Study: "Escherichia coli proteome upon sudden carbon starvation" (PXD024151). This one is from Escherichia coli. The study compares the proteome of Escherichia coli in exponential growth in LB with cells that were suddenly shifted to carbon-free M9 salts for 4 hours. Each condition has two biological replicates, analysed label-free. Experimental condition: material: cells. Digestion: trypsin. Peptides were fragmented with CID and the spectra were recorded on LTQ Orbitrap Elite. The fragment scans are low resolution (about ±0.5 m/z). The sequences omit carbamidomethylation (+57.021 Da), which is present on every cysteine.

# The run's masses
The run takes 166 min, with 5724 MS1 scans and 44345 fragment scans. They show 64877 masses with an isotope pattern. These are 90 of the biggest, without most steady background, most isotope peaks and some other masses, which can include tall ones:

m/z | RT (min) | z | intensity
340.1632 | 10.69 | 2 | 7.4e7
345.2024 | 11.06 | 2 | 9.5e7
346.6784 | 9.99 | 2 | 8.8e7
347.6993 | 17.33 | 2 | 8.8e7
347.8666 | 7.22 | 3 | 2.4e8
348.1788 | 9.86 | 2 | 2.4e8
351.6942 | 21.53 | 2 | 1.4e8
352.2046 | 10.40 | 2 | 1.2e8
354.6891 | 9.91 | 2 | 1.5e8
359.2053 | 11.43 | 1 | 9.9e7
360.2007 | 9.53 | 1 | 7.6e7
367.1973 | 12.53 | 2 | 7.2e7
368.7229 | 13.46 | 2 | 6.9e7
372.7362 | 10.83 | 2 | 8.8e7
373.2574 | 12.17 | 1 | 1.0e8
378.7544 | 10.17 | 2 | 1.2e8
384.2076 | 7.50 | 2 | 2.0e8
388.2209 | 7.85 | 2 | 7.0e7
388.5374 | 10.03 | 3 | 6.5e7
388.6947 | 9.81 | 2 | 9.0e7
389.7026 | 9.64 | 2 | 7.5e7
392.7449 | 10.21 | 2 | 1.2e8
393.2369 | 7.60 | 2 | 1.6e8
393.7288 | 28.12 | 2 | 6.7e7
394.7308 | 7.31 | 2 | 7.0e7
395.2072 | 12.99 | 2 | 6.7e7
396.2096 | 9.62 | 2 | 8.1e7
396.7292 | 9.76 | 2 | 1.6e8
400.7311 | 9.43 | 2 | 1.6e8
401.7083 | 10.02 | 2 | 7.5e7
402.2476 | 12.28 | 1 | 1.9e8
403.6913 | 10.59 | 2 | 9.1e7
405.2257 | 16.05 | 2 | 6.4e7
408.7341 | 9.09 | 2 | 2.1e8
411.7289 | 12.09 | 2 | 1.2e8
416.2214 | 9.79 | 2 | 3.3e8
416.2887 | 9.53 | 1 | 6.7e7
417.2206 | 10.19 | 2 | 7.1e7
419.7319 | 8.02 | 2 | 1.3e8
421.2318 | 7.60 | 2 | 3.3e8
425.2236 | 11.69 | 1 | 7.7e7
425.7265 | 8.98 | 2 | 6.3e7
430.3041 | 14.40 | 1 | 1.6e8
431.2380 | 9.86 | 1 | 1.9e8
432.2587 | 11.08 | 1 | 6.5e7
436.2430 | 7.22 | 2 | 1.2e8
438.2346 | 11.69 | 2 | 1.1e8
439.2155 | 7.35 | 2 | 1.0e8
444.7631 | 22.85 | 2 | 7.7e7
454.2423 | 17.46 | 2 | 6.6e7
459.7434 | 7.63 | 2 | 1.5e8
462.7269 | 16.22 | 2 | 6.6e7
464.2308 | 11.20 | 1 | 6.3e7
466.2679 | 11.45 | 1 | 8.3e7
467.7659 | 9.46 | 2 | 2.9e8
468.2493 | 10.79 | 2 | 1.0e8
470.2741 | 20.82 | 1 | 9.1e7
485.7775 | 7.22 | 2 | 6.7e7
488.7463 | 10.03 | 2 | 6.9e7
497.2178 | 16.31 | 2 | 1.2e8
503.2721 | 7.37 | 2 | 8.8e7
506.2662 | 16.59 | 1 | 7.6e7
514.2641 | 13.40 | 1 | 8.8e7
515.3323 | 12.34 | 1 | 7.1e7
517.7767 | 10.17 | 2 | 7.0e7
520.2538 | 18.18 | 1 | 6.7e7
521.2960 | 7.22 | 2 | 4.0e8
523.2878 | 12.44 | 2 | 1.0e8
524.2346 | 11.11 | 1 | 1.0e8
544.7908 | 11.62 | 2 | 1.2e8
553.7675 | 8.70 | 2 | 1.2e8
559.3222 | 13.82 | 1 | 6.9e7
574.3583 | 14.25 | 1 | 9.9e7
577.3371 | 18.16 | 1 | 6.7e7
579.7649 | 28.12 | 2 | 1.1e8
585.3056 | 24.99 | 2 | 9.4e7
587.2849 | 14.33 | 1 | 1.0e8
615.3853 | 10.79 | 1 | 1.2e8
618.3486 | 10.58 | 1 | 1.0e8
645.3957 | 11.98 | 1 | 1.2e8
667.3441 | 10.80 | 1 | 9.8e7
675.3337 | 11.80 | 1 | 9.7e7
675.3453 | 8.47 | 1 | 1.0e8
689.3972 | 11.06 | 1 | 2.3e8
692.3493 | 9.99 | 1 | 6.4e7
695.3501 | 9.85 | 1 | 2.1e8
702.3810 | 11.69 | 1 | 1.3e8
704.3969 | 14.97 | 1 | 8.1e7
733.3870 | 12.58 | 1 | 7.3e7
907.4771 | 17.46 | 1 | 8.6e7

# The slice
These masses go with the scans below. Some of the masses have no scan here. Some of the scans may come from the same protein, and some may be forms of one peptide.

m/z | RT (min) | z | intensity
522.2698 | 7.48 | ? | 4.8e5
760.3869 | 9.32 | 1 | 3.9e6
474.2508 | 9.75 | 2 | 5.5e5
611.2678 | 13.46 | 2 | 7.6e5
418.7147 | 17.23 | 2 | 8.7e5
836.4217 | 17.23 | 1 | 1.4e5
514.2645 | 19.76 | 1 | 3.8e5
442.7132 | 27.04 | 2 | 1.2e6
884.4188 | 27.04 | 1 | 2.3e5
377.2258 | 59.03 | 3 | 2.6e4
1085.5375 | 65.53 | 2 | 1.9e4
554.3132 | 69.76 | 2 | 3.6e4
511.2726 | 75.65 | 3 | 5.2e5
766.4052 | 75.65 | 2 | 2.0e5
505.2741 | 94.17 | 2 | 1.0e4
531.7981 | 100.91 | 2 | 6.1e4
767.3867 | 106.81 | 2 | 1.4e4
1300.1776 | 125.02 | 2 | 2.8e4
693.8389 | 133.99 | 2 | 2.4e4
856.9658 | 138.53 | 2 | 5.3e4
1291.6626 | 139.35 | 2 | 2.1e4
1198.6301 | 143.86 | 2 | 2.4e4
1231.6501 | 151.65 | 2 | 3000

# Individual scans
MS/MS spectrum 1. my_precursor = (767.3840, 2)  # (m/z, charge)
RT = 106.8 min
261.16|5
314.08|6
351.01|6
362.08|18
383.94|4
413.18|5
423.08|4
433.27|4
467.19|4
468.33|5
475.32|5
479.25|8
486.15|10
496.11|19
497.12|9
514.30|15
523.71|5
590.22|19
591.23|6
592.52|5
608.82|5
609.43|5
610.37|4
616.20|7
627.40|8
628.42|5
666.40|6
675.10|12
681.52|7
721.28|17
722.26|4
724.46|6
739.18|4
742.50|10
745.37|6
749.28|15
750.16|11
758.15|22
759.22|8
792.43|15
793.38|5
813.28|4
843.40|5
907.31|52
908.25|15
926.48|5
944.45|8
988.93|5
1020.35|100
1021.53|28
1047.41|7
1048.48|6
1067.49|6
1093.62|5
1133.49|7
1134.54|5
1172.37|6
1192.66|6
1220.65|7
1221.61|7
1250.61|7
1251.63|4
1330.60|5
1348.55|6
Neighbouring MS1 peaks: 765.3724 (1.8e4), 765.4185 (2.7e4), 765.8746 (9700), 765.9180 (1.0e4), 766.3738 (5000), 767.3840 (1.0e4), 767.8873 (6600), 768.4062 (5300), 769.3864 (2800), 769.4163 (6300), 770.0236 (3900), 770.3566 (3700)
Sequences that fit:
1) GQQSIIDAMDITGGK (prob. 0.99)
Peak assignments:
y10	1020.35
y9	907.31
y10 isotope	1021.53
parent-H2O++	758.15
b5-H2O	496.11
y6	590.22
y4	362.08
y7	721.28
y8	792.43
y9 isotope	908.25
b5	514.30
y13++	675.10
a5	486.15
b7	742.50
b6	627.40
b9	944.45
y11	1133.49
y12	1220.65
b3	314.08
y6 isotope	591.23
y13	1348.55
b11	1172.37
b7-H2O	724.46
y3	261.16
b6-H2O	609.43
y8 isotope	793.38
b9-H2O	926.48
y11 isotope	1134.54
y5	475.32
y7 isotope	722.26
b8	813.28

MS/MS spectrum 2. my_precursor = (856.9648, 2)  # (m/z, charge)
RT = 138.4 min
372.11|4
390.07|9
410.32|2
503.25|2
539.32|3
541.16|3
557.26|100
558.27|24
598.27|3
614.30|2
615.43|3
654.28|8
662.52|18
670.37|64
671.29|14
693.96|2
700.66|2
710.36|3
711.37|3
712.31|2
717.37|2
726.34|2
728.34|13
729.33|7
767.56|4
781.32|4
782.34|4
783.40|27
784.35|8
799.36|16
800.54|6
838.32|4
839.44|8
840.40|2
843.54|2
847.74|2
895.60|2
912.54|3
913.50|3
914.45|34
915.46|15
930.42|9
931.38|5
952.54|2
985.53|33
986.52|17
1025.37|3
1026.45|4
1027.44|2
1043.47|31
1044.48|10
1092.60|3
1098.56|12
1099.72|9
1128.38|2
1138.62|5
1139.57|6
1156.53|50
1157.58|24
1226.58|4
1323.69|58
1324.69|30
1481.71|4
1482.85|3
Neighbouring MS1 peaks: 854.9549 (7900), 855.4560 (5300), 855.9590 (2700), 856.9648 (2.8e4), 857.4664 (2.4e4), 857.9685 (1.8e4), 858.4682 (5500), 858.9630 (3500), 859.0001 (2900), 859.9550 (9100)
Sequences that fit:
1) GFGQPQLAMILPLDGR (prob. 0.99)
Peak assignments:
y5	557.26
y6	670.37
y12	1323.69
b11	1156.53
y8	914.45
y9	985.53
b10	1043.47
y12 isotope	1324.69
y7	783.40
y5 isotope	558.27
b11 isotope	1157.58
y12++	662.52
y9 isotope	986.52
b8	799.36
y8 isotope	915.46
y6 isotope	671.29
b7	728.34
y10	1098.56
b10 isotope	1044.48
y10 isotope	1099.72
b4	390.07
b9	930.42
y7 isotope	784.35
b7 isotope	729.33
b8 isotope	800.54
b11-NH3	1139.57
b9 isotope	931.38
b11-H2O	1138.62
b4-H2O	372.11
b10-NH3	1026.45
b14	1481.71
b8-NH3	782.34
b8-H2O	781.32
y11	1226.58
b7-NH3	711.37
b6-NH3	598.27
b10-H2O	1025.37
b7-H2O	710.36
y5-H2O	539.32
b14 isotope	1482.85
b10-NH3 isotope	1027.44
y13++	726.34

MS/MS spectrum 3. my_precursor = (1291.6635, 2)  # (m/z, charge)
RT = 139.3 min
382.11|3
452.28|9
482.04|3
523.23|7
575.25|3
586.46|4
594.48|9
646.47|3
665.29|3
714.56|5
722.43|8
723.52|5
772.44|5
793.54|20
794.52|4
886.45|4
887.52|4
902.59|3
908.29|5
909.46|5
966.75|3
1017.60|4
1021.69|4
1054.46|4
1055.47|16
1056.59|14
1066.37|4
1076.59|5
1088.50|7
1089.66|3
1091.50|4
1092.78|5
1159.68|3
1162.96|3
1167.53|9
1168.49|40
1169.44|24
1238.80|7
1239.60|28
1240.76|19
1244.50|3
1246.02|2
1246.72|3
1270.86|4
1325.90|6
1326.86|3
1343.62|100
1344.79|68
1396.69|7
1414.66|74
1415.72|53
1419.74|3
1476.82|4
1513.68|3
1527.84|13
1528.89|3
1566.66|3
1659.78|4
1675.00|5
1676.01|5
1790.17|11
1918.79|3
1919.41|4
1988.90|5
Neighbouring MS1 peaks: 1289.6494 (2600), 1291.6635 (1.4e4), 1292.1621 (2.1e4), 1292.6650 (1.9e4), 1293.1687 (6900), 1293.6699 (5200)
Sequences that fit:
1) [Gln->pyro-Glu]-QAVVAAAAGADFIAPSAAMDGQVQAIR (prob. 0.99)
Peak assignments:
y13	1343.62
y14	1414.66
y13 isotope	1344.79
y14 isotope	1415.72
b13	1168.49
b14	1239.60
b13 isotope	1169.44
b10	793.54
b14 isotope	1240.76
b12	1055.47
y15	1527.84
y17	1790.17
b5	452.28
b7	594.48
b9	722.43
y10	1088.50
y14-H2O	1396.69
b6	523.23
y6	714.56
y16	1675.00
b11	908.29
y20	1988.90
y16 isotope	1676.01
y8	886.45
b10 isotope	794.52
y9	1017.60
y5	586.46
b17-H2O	1476.82
y15 isotope	1528.89
y12	1246.72
y10 isotope	1089.66
y11	1159.68
b8	665.29

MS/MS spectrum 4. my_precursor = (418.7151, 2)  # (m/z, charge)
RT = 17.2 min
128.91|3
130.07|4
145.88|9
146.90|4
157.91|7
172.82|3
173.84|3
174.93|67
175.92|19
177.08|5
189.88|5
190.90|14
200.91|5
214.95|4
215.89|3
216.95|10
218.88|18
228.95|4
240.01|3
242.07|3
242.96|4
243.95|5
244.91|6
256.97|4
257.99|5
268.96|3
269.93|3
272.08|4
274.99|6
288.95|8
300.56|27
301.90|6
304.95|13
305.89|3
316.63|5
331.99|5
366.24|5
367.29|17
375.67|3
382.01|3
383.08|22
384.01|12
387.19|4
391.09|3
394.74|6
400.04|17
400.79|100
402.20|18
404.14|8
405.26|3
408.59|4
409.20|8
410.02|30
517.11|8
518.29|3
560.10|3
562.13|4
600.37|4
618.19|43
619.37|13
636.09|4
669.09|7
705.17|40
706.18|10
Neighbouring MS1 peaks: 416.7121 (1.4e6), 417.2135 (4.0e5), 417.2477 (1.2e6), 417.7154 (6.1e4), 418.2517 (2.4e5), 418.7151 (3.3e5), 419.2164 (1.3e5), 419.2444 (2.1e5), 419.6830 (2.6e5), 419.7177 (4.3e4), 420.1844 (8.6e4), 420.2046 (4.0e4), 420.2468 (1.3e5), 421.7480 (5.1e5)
Sequences that fit:
1) MSTLEQK (prob. 0.99)
Peak assignments:
y5	618.19
y6	705.17
y5-H2O++	300.56
b2	218.88
a2	190.90
y5 isotope	619.37
y6 isotope	706.18
y4	517.11
y3	404.14
b3-H2O	301.90
y2	274.99
y2-NH3	257.99
b2-H2O	200.91
y2-H2O	256.97
b5	562.13
y4 isotope	518.29
y1-H2O	128.91
y3 isotope	405.26

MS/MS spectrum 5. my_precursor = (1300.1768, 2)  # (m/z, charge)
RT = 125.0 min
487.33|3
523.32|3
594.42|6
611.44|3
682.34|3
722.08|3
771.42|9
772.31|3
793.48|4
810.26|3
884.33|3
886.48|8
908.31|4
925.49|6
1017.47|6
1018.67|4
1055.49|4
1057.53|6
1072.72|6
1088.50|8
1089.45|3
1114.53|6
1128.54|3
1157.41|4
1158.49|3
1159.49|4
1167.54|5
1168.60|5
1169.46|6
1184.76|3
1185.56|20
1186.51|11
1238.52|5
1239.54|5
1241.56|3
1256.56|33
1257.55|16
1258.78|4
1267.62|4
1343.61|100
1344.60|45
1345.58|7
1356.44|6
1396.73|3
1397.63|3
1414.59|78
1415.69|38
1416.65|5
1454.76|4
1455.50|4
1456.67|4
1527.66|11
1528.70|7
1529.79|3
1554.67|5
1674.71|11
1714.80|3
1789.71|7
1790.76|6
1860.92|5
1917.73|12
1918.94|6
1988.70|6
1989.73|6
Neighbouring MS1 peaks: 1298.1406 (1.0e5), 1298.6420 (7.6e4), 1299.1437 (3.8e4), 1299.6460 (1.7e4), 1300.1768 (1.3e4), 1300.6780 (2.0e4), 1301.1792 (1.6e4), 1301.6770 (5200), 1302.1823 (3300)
Against scan 3, this peptide measures about 17.03 Da heavier. Recurring here: that scan's y9, y10, y11, y13, y14, y15, y16 and y17. Moved by the same mass: scan 3's b7 to 611.44, b8 to 682.34, b10 to 810.26, b11 to 925.49, b13 to 1185.56.
Sequences that fit:
1) QAVVAAAAGADFIAPSAAMDGQVQAIR (prob. 0.99)
Peak assignments:
y13	1343.61
y14	1414.59
y13 isotope	1344.60
y14 isotope	1415.69
b14	1256.56
b13	1185.56
b14 isotope	1257.55
y19	1917.73
y16	1674.71
b13 isotope	1186.51
y15	1527.66
y7	771.42
y8	886.48
y10	1088.50
y15 isotope	1528.70
y17	1789.71
b11	925.49
y9	1017.47
b7-NH3	594.42
y17 isotope	1790.76
b14-NH3	1239.54
b13-H2O	1167.54
a18	1554.67
b14-H2O	1238.52
y18	1860.92
b10-NH3	793.48
b12-NH3	1055.49
b11-NH3	908.31
y11	1159.49
b10	810.26
b8	682.34
y7 isotope	772.31
y4	487.33
b6-NH3	523.32
b7	611.44
y14-NH3	1397.63
y14-H2O	1396.73
y10 isotope	1089.45

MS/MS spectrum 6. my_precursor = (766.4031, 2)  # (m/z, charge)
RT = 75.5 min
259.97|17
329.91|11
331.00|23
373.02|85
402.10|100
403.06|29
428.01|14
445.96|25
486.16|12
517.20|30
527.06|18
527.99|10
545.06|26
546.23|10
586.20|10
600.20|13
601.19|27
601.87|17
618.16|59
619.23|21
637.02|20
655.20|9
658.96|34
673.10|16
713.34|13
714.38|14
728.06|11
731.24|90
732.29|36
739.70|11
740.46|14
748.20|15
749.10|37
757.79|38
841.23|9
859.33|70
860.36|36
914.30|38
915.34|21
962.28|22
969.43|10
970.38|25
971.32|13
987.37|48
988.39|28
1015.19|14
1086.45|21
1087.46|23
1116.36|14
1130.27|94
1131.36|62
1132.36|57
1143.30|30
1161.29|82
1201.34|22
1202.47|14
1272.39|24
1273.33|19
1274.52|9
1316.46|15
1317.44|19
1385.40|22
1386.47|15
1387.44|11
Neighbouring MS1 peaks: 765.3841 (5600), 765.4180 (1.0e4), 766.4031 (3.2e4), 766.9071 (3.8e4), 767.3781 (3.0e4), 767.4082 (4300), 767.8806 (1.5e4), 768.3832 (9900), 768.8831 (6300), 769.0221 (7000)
Sequences that fit:
1) SQDDVQKLTDAAIK (prob. 0.99)
Peak assignments:
y4	402.10
b10	1130.27
y7	731.24
y8	859.33
b10 isotope	1131.36
y6	618.16
y9	987.37
b8	914.30
y7 isotope	732.29
y8 isotope	860.36
y12++	658.96
y5	517.20
y4 isotope	403.06
y9 isotope	988.39
b5	545.06
y9-NH3	970.38
b4	445.96
b12	1272.39
b3 or y3	331.00
b11	1201.34
b13	1385.40
y6 isotope	619.23
b8 isotope	915.34
y10	1086.45
b12 isotope	1273.33
b5-H2O	527.06
y2	259.97
b6	673.10
b13 isotope	1386.47
y12	1316.46
b9	1015.19
b11 isotope	1202.47
b4-H2O	428.01
y6-H2O	600.20
y9-NH3 isotope	971.32
b5 isotope	546.23
y9-H2O	969.43

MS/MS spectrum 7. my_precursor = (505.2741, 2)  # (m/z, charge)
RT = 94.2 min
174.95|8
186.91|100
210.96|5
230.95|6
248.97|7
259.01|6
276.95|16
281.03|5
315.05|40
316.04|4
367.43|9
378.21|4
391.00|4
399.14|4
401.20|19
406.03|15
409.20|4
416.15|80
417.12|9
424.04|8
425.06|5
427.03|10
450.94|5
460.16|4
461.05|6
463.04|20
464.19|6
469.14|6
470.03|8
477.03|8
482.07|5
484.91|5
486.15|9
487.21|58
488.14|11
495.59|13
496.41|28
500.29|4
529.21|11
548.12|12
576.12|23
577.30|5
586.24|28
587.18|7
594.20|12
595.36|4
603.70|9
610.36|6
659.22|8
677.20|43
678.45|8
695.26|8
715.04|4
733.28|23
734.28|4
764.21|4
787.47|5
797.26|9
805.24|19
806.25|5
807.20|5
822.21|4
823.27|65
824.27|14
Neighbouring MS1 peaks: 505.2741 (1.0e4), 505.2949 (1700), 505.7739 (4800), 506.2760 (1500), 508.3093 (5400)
Sequences that fit:
1) EFFGLTKPA (prob. 0.99)
Peak assignments:
y2	186.91
y4	416.15
b7	823.27
b6-H2O	677.20
y3	315.05
parent-H2O++	496.41
y6	586.24
b5-H2O	576.12
y7	733.28
b4-H2O	463.04
b7-H2O	805.24
b2	276.95
b3-H2O	406.03
b7 isotope	824.27
b5	594.20
y5	529.21
y4 isotope	417.12
b3	424.04
b6	695.26
y6 isotope	587.18
a2	248.97
b2-H2O	259.01
b4-H2O isotope	464.19
b5-H2O isotope	577.30
y4-NH3	399.14
y7 isotope	734.28
b5 isotope	595.36

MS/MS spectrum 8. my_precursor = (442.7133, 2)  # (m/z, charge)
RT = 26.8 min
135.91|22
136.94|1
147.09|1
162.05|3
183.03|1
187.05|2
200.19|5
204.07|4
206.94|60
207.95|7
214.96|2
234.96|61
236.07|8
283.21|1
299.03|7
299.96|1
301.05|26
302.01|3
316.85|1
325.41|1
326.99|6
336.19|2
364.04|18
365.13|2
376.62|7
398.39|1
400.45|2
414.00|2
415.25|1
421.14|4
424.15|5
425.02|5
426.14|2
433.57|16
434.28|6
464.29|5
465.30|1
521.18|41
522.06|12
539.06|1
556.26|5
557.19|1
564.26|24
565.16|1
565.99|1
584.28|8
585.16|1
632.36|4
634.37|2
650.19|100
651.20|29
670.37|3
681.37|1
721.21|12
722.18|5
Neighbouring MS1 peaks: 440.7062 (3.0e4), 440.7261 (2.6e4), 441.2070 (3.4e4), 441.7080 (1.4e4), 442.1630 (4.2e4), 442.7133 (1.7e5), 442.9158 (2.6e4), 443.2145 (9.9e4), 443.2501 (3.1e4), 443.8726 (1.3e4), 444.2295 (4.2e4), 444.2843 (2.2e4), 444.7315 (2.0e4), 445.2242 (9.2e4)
Sequences that fit:
1) YAEGYPGK (prob. 0.99)
Peak assignments:
y6	650.19
b2	234.96
a2	206.94
y5	521.18
y6 isotope	651.20
y3	301.05
b3	364.04
parent-H2O++	433.57
y5 isotope	522.06
y7	721.21
b5	584.28
y7 isotope	722.18
y4	464.29
b4	421.14
y2	204.07
b3 isotope	365.13
y4 isotope	465.30
b5 isotope	585.16

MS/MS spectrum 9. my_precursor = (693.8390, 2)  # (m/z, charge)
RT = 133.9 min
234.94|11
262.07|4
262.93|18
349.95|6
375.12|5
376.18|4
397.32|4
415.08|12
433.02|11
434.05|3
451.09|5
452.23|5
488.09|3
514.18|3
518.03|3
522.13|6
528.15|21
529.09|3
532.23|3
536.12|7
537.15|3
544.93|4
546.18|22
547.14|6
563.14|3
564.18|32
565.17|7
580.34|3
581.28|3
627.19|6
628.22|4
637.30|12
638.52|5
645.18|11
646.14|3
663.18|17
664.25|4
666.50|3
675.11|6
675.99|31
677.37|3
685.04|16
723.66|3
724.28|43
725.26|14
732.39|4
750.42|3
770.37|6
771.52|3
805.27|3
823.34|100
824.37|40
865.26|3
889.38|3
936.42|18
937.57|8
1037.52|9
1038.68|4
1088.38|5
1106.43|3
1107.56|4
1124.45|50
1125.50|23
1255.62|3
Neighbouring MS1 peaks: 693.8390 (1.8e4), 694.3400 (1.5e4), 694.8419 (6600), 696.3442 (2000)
Sequences that fit:
1) MMSTIVSDFIDK (prob. 0.99)
Peak assignments:
y7	823.34
y10	1124.45
y6	724.28
y7 isotope	824.37
b5	564.18
b10	1125.50
b5-H2O	546.18
y8	936.42
b2	262.93
b6	663.18
parent-H2O++	685.04
y6 isotope	725.26
y5	637.30
b6-H2O	645.18
a2	234.94
b4-H2O	433.02
y9	1037.52
y8 isotope	937.57
a5	536.12
b5 isotope	565.17
y4	522.13
b3	349.95
y3	375.12
b4	451.09
y2	262.07
b7-H2O	732.39
y9 isotope	1038.68
b6 isotope	664.25
y10-H2O	1106.43
b8	865.26
y7-H2O	805.27
b6-H2O isotope	646.14
b7	750.42
y11	1255.62

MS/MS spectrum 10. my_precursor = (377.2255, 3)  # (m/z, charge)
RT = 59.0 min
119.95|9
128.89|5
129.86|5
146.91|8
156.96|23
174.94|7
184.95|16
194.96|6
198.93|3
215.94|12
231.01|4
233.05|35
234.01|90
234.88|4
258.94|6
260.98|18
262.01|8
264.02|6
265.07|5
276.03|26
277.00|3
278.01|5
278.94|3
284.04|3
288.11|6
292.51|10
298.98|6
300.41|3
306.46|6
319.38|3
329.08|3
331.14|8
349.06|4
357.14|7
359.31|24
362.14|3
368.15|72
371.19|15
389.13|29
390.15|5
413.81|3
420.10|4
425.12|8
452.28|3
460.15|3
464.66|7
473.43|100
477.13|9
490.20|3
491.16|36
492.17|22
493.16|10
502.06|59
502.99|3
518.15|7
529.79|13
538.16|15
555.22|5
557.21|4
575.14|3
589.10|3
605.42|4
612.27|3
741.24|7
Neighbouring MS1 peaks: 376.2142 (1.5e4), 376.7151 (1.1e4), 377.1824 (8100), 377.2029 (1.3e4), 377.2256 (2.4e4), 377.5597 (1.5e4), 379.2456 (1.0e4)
Sequences that fit:
1) ALKELGEITR (prob. 0.99)
Peak assignments:
y8++	473.43
y3	389.13
y2	276.03
b2	184.95
y9++	529.79
y1	174.94
y4	518.15
b7	741.24
y5++	288.11
b5	555.22
y3 isotope	390.15
b6	612.27
y5	575.14

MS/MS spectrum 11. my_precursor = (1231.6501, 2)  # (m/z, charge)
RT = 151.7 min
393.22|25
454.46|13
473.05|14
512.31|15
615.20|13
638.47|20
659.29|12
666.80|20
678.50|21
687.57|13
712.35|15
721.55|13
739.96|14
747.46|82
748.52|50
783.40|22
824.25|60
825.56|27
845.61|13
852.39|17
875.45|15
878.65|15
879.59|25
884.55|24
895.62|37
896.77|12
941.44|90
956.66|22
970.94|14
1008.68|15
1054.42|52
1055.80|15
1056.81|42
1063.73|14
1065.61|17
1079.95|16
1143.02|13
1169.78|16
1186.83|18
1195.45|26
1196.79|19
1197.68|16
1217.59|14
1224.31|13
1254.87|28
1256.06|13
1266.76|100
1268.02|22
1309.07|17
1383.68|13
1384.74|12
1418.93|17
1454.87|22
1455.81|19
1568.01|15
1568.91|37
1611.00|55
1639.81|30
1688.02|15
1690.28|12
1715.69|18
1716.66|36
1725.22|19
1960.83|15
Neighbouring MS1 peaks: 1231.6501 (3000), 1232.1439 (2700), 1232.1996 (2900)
Sequences that fit:
1) [Gln->pyro-Glu]-QALADDNLALAESLLGHPFAISGR (prob. 0.90)
Peak assignments:
y9	941.44
y7	747.46
b8	824.25
y10	1054.42
y7 isotope	748.52
b9	895.62
y12	1254.87
y8	884.55
y14	1454.87
y14 isotope	1455.81
b17	1715.69
b10	1008.68
y15	1568.01
y13	1383.68
y12 isotope	1256.06
y13 isotope	1384.74
b9 isotope	896.77

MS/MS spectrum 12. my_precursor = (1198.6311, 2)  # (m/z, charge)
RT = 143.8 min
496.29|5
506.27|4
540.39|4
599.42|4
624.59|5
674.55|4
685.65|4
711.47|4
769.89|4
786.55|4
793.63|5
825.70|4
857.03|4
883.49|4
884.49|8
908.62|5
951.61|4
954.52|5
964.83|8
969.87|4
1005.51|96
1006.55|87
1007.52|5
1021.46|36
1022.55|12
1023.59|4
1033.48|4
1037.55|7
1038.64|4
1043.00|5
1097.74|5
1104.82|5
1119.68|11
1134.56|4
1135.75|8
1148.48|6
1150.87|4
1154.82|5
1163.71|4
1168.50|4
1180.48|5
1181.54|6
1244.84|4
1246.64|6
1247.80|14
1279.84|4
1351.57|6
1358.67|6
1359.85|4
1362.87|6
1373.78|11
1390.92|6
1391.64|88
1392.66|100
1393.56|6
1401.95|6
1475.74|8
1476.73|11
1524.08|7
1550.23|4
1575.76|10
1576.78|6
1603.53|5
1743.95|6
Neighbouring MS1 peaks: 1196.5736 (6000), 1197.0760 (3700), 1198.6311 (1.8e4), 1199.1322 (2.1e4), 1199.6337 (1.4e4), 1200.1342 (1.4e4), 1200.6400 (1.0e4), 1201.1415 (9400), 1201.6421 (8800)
Sequences that fit:
1) [Gln->pyro-Glu]-QALTEQGYYLQLPPPPEDLLK (prob. 0.90)
Peak assignments:
y9	1005.51
b12	1391.64
b12-H2O	1373.78
b9	1037.55
y11	1246.64
y8	908.62
y5-H2O	599.42
b9 isotope	1038.64
b7	711.47

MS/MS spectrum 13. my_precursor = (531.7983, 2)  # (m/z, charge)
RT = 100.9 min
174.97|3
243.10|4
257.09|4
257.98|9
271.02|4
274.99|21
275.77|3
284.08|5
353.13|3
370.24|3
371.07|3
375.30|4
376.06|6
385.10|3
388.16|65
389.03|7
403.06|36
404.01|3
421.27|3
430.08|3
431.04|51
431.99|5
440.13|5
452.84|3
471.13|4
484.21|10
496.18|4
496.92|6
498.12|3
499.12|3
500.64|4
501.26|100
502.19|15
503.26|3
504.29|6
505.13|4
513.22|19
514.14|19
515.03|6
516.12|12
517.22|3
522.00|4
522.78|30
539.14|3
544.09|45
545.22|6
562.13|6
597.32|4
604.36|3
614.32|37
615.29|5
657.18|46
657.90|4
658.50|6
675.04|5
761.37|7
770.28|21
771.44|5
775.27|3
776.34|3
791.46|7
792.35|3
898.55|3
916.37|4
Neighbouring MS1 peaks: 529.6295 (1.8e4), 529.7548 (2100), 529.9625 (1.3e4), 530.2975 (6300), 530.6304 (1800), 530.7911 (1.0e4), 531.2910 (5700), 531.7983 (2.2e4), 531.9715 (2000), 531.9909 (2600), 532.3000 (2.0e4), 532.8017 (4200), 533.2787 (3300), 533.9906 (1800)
Sequences that fit:
1) EGDFLLLQK (prob. 0.99)
Peak assignments:
y4	501.26
y3	388.16
b4-H2O	431.04
b6-H2O	657.18
b5-H2O	544.09
y5	614.32
parent-H2O++	522.78
y2	274.99
b7-H2O	770.28
y4 isotope	502.19
y4-NH3	484.21
y2-NH3	257.98
y3 isotope	389.03
y6	761.37
b5-H2O isotope	545.22
b5	562.13
b3-H2O	284.08
b7-H2O isotope	771.44
y5 isotope	615.29
b4-H2O isotope	431.99
y2-H2O	257.09
y5-NH3	597.32
y3-H2O	370.24

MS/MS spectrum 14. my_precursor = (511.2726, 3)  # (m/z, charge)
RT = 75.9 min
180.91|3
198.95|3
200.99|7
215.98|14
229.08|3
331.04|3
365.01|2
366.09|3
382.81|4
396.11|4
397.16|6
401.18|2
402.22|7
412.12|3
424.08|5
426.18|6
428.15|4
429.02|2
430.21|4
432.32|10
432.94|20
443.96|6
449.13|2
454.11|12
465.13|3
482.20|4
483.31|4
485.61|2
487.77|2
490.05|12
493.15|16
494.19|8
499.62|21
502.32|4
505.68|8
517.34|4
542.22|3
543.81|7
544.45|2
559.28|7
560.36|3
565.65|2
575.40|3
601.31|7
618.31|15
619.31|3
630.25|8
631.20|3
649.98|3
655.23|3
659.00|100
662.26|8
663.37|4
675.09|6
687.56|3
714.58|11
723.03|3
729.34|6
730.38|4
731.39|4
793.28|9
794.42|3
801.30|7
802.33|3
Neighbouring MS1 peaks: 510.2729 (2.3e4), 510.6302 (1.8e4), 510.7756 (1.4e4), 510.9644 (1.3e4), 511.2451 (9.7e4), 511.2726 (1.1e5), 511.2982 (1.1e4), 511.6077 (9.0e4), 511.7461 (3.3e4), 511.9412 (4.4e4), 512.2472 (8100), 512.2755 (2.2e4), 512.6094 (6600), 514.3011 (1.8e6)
Same neutral mass as scan 6, in a different charge state and at about the same time. Shared peaks include that scan's y4, y5, y6, y7 and y12++.
Sequences that fit:
1) SQDDVQKLTDAAIK (prob. 0.99)
Peak assignments:
y12++	659.00
b9-H2O++ or b9-NH3++	499.62
y6	618.31
b2	215.98
y4	402.22
b7	801.30
y7	731.39
y5	517.34
b7 isotope	802.33
y6 isotope	619.31

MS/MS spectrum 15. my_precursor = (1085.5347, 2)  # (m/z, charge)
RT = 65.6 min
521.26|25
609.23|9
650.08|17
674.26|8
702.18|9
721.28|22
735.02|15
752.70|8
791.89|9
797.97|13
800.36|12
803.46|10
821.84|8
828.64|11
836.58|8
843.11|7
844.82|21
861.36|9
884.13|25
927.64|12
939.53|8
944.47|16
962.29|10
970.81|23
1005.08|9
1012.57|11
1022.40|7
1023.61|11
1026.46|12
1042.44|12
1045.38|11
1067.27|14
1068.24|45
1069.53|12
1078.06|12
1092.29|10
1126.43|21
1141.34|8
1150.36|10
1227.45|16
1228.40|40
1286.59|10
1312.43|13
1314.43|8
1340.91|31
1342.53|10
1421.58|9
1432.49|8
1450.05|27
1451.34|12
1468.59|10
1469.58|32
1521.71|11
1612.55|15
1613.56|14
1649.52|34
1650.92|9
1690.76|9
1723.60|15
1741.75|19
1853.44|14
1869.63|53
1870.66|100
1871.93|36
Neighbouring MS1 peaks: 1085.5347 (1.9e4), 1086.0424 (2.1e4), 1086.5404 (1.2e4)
Against scan 8, the neutral mass is about 1285.64 Da heavier. Recurring here: that scan's y5, y6 and y7. Moved by the same mass: scan 8's b3 to 1649.52 (b15 here), b5 to 1869.63 (b17 here).
Sequences that fit:
1) VMQAQGSQLTNKYAEGYPGK (prob. 0.99)
Peak assignments:
b17	1869.63
b15	1649.52
y12	1340.91
y8	884.13
y5	521.26
y7	721.28
y10	1126.43
y6	650.08
y11	1227.45
y16-NH3	1723.60
y13++	735.02
y15	1612.55
y15 isotope	1613.56
b10-H2O	1026.46
y9 or b19++	1012.57
y13	1468.59
b12	1286.59
b7	702.18
b13-NH3	1432.49
b11-NH3	1141.34
a7	674.26

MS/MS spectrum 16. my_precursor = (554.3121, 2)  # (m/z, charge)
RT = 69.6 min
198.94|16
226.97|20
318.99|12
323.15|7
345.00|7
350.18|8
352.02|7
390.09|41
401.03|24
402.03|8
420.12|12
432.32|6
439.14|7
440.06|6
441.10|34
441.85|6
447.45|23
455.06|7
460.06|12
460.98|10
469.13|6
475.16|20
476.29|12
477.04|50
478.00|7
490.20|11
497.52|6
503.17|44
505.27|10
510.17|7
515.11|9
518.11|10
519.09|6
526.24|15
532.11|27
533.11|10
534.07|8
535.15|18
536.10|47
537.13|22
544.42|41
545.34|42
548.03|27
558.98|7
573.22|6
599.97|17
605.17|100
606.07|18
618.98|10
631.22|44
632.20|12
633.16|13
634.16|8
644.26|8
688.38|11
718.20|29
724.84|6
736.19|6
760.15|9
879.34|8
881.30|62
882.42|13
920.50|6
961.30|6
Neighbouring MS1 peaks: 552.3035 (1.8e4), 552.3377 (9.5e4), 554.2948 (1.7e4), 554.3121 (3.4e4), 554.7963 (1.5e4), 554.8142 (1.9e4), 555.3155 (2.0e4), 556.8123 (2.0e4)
Sequences that fit:
1) LIYLGAGTSGR (prob. 0.99)
Peak assignments:
y7	605.17
y9	881.30
y5	477.04
b4	503.17
b6	631.22
parent-H2O++	545.34
b3	390.09
y9++	441.10
y8	718.20
y6	548.03
a4	475.16
b2	226.97
y7 isotope	606.07
a2	198.94
y9 isotope	882.42
y3	318.99
y4	420.12
y5-NH3	460.06
b6 isotope	632.20
b7	688.38
y5 isotope	478.00

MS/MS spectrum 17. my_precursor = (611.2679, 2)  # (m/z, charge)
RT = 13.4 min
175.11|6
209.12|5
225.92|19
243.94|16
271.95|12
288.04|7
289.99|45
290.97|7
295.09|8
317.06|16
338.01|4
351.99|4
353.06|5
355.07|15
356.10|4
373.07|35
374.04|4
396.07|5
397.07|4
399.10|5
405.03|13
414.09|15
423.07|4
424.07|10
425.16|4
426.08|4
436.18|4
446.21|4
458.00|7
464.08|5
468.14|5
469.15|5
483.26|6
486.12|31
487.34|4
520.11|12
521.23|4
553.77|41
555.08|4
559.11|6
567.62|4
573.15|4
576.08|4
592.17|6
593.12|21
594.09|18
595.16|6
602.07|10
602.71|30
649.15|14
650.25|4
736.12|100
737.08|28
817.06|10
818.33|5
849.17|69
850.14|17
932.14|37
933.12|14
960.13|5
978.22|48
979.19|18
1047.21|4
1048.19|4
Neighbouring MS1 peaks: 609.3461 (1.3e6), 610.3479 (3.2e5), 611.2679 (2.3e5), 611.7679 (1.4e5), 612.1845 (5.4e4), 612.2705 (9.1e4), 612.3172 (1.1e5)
Sequences that fit:
1) DKEISEDDDR (prob. 0.99)
Peak assignments:
y6	736.12
y7	849.17
y8	978.22
y2	289.99
y9++	553.77
b8	932.14
b3	373.07
b4	486.12
y6 isotope	737.08
b2-H2O	225.92
y8 isotope	979.19
y7 isotope	850.14
b2	243.94
b3-H2O	355.07
y5	649.15
b8 isotope	933.12
y3	405.03
y4	520.11
y2-H2O	271.95
parent-H2O++	602.07
y1	175.11
b4-H2O	468.14
y5 isotope	650.25
b9	1047.21
b3 isotope	374.04
y4 isotope	521.23
b5	573.15
b5-H2O	555.08

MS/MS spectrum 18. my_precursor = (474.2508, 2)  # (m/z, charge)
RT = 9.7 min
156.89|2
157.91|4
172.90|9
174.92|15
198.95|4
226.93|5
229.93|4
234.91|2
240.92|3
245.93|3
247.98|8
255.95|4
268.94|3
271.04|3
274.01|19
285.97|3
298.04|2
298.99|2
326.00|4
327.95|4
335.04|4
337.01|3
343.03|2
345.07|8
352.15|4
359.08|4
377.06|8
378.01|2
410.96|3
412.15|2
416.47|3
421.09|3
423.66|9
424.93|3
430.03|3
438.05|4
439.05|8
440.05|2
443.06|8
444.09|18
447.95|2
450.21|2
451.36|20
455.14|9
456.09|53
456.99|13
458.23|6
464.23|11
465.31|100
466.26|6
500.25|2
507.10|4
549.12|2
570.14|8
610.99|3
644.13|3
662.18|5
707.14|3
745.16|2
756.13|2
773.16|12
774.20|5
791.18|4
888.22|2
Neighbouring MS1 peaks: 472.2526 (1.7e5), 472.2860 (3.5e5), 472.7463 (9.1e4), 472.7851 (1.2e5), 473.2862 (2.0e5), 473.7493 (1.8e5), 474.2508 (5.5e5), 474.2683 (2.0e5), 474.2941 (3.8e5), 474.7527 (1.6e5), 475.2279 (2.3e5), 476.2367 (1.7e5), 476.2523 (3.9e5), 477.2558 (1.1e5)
Sequences that fit:
1) RELTSGER (prob. 0.99)
Peak assignments:
parent-H2O++	465.31
y1	174.92
b7	773.16
b5-NH3	570.14
y6	662.18
y7	791.18
y1-NH3	157.91
y4-H2O	430.03
b2-NH3	268.94
y3-H2O	343.03
b4	500.25
b7-NH3	756.13
y5	549.12

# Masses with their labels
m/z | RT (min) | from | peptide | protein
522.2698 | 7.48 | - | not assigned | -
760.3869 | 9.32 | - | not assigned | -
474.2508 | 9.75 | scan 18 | RELTSGER | pepA
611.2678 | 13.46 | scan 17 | DKEISEDDDR | frr
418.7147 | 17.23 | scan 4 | MSTLEQK | rimP
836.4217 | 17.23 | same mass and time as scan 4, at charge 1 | MSTLEQK | rimP
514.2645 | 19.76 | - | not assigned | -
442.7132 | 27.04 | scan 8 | YAEGYPGK | glyA
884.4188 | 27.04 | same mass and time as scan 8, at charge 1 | YAEGYPGK | glyA
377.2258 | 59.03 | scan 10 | ALKELGEITR | pheA
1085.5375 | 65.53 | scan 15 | VMQAQGSQLTNKYAEGYPGK | glyA
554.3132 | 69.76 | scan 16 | LIYLGAGTSGR | murQ
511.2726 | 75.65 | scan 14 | SQDDVQKLTDAAIK | frr
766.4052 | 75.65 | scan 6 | SQDDVQKLTDAAIK | frr
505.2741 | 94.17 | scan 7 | EFFGLTKPA | ribF
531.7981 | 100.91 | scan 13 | EGDFLLLQK | ribF
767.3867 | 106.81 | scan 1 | GQQSIIDAMDITGGK | fadE
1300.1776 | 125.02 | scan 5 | QAVVAAAAGADFIAPSAAMDGQVQAIR | hemB
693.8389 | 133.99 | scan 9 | MMSTIVSDFIDK | waaS
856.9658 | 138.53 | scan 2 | GFGQPQLAMILPLDGR | ycgL
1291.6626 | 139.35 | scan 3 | [Gln->pyro-Glu]-QAVVAAAAGADFIAPSAAMDGQVQAIR | hemB
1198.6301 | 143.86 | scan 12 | [Gln->pyro-Glu]-QALTEQGYYLQLPPPPEDLLK | ycgL
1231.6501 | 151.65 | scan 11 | [Gln->pyro-Glu]-QALADDNLALAESLLGHPFAISGR | ribF

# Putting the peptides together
- Scans 2 and 12: 2 peptides of Protein YcgL (ycgL, P0AB45). These scans cover residues 45-60 and 73-93 of its 108 residues.
- Scans 6, 14 and 17: 2 peptides of Ribosome-recycling factor (frr, P0A807). These scans cover residues 145-154 and 156-169 of its 185 residues.
- Scans 7, 11 and 13: 3 peptides of Bifunctional riboflavin kinase/FMN adenylyltransferase (ribF, P0AG42). These scans cover residues 134-142, 171-194 and 305-313 of its 313 residues.
- Scans 8 and 15: 2 peptides of Serine hydroxymethyltransferase (glyA, Q8XA55). These scans cover residues 43-62 of its 417 residues.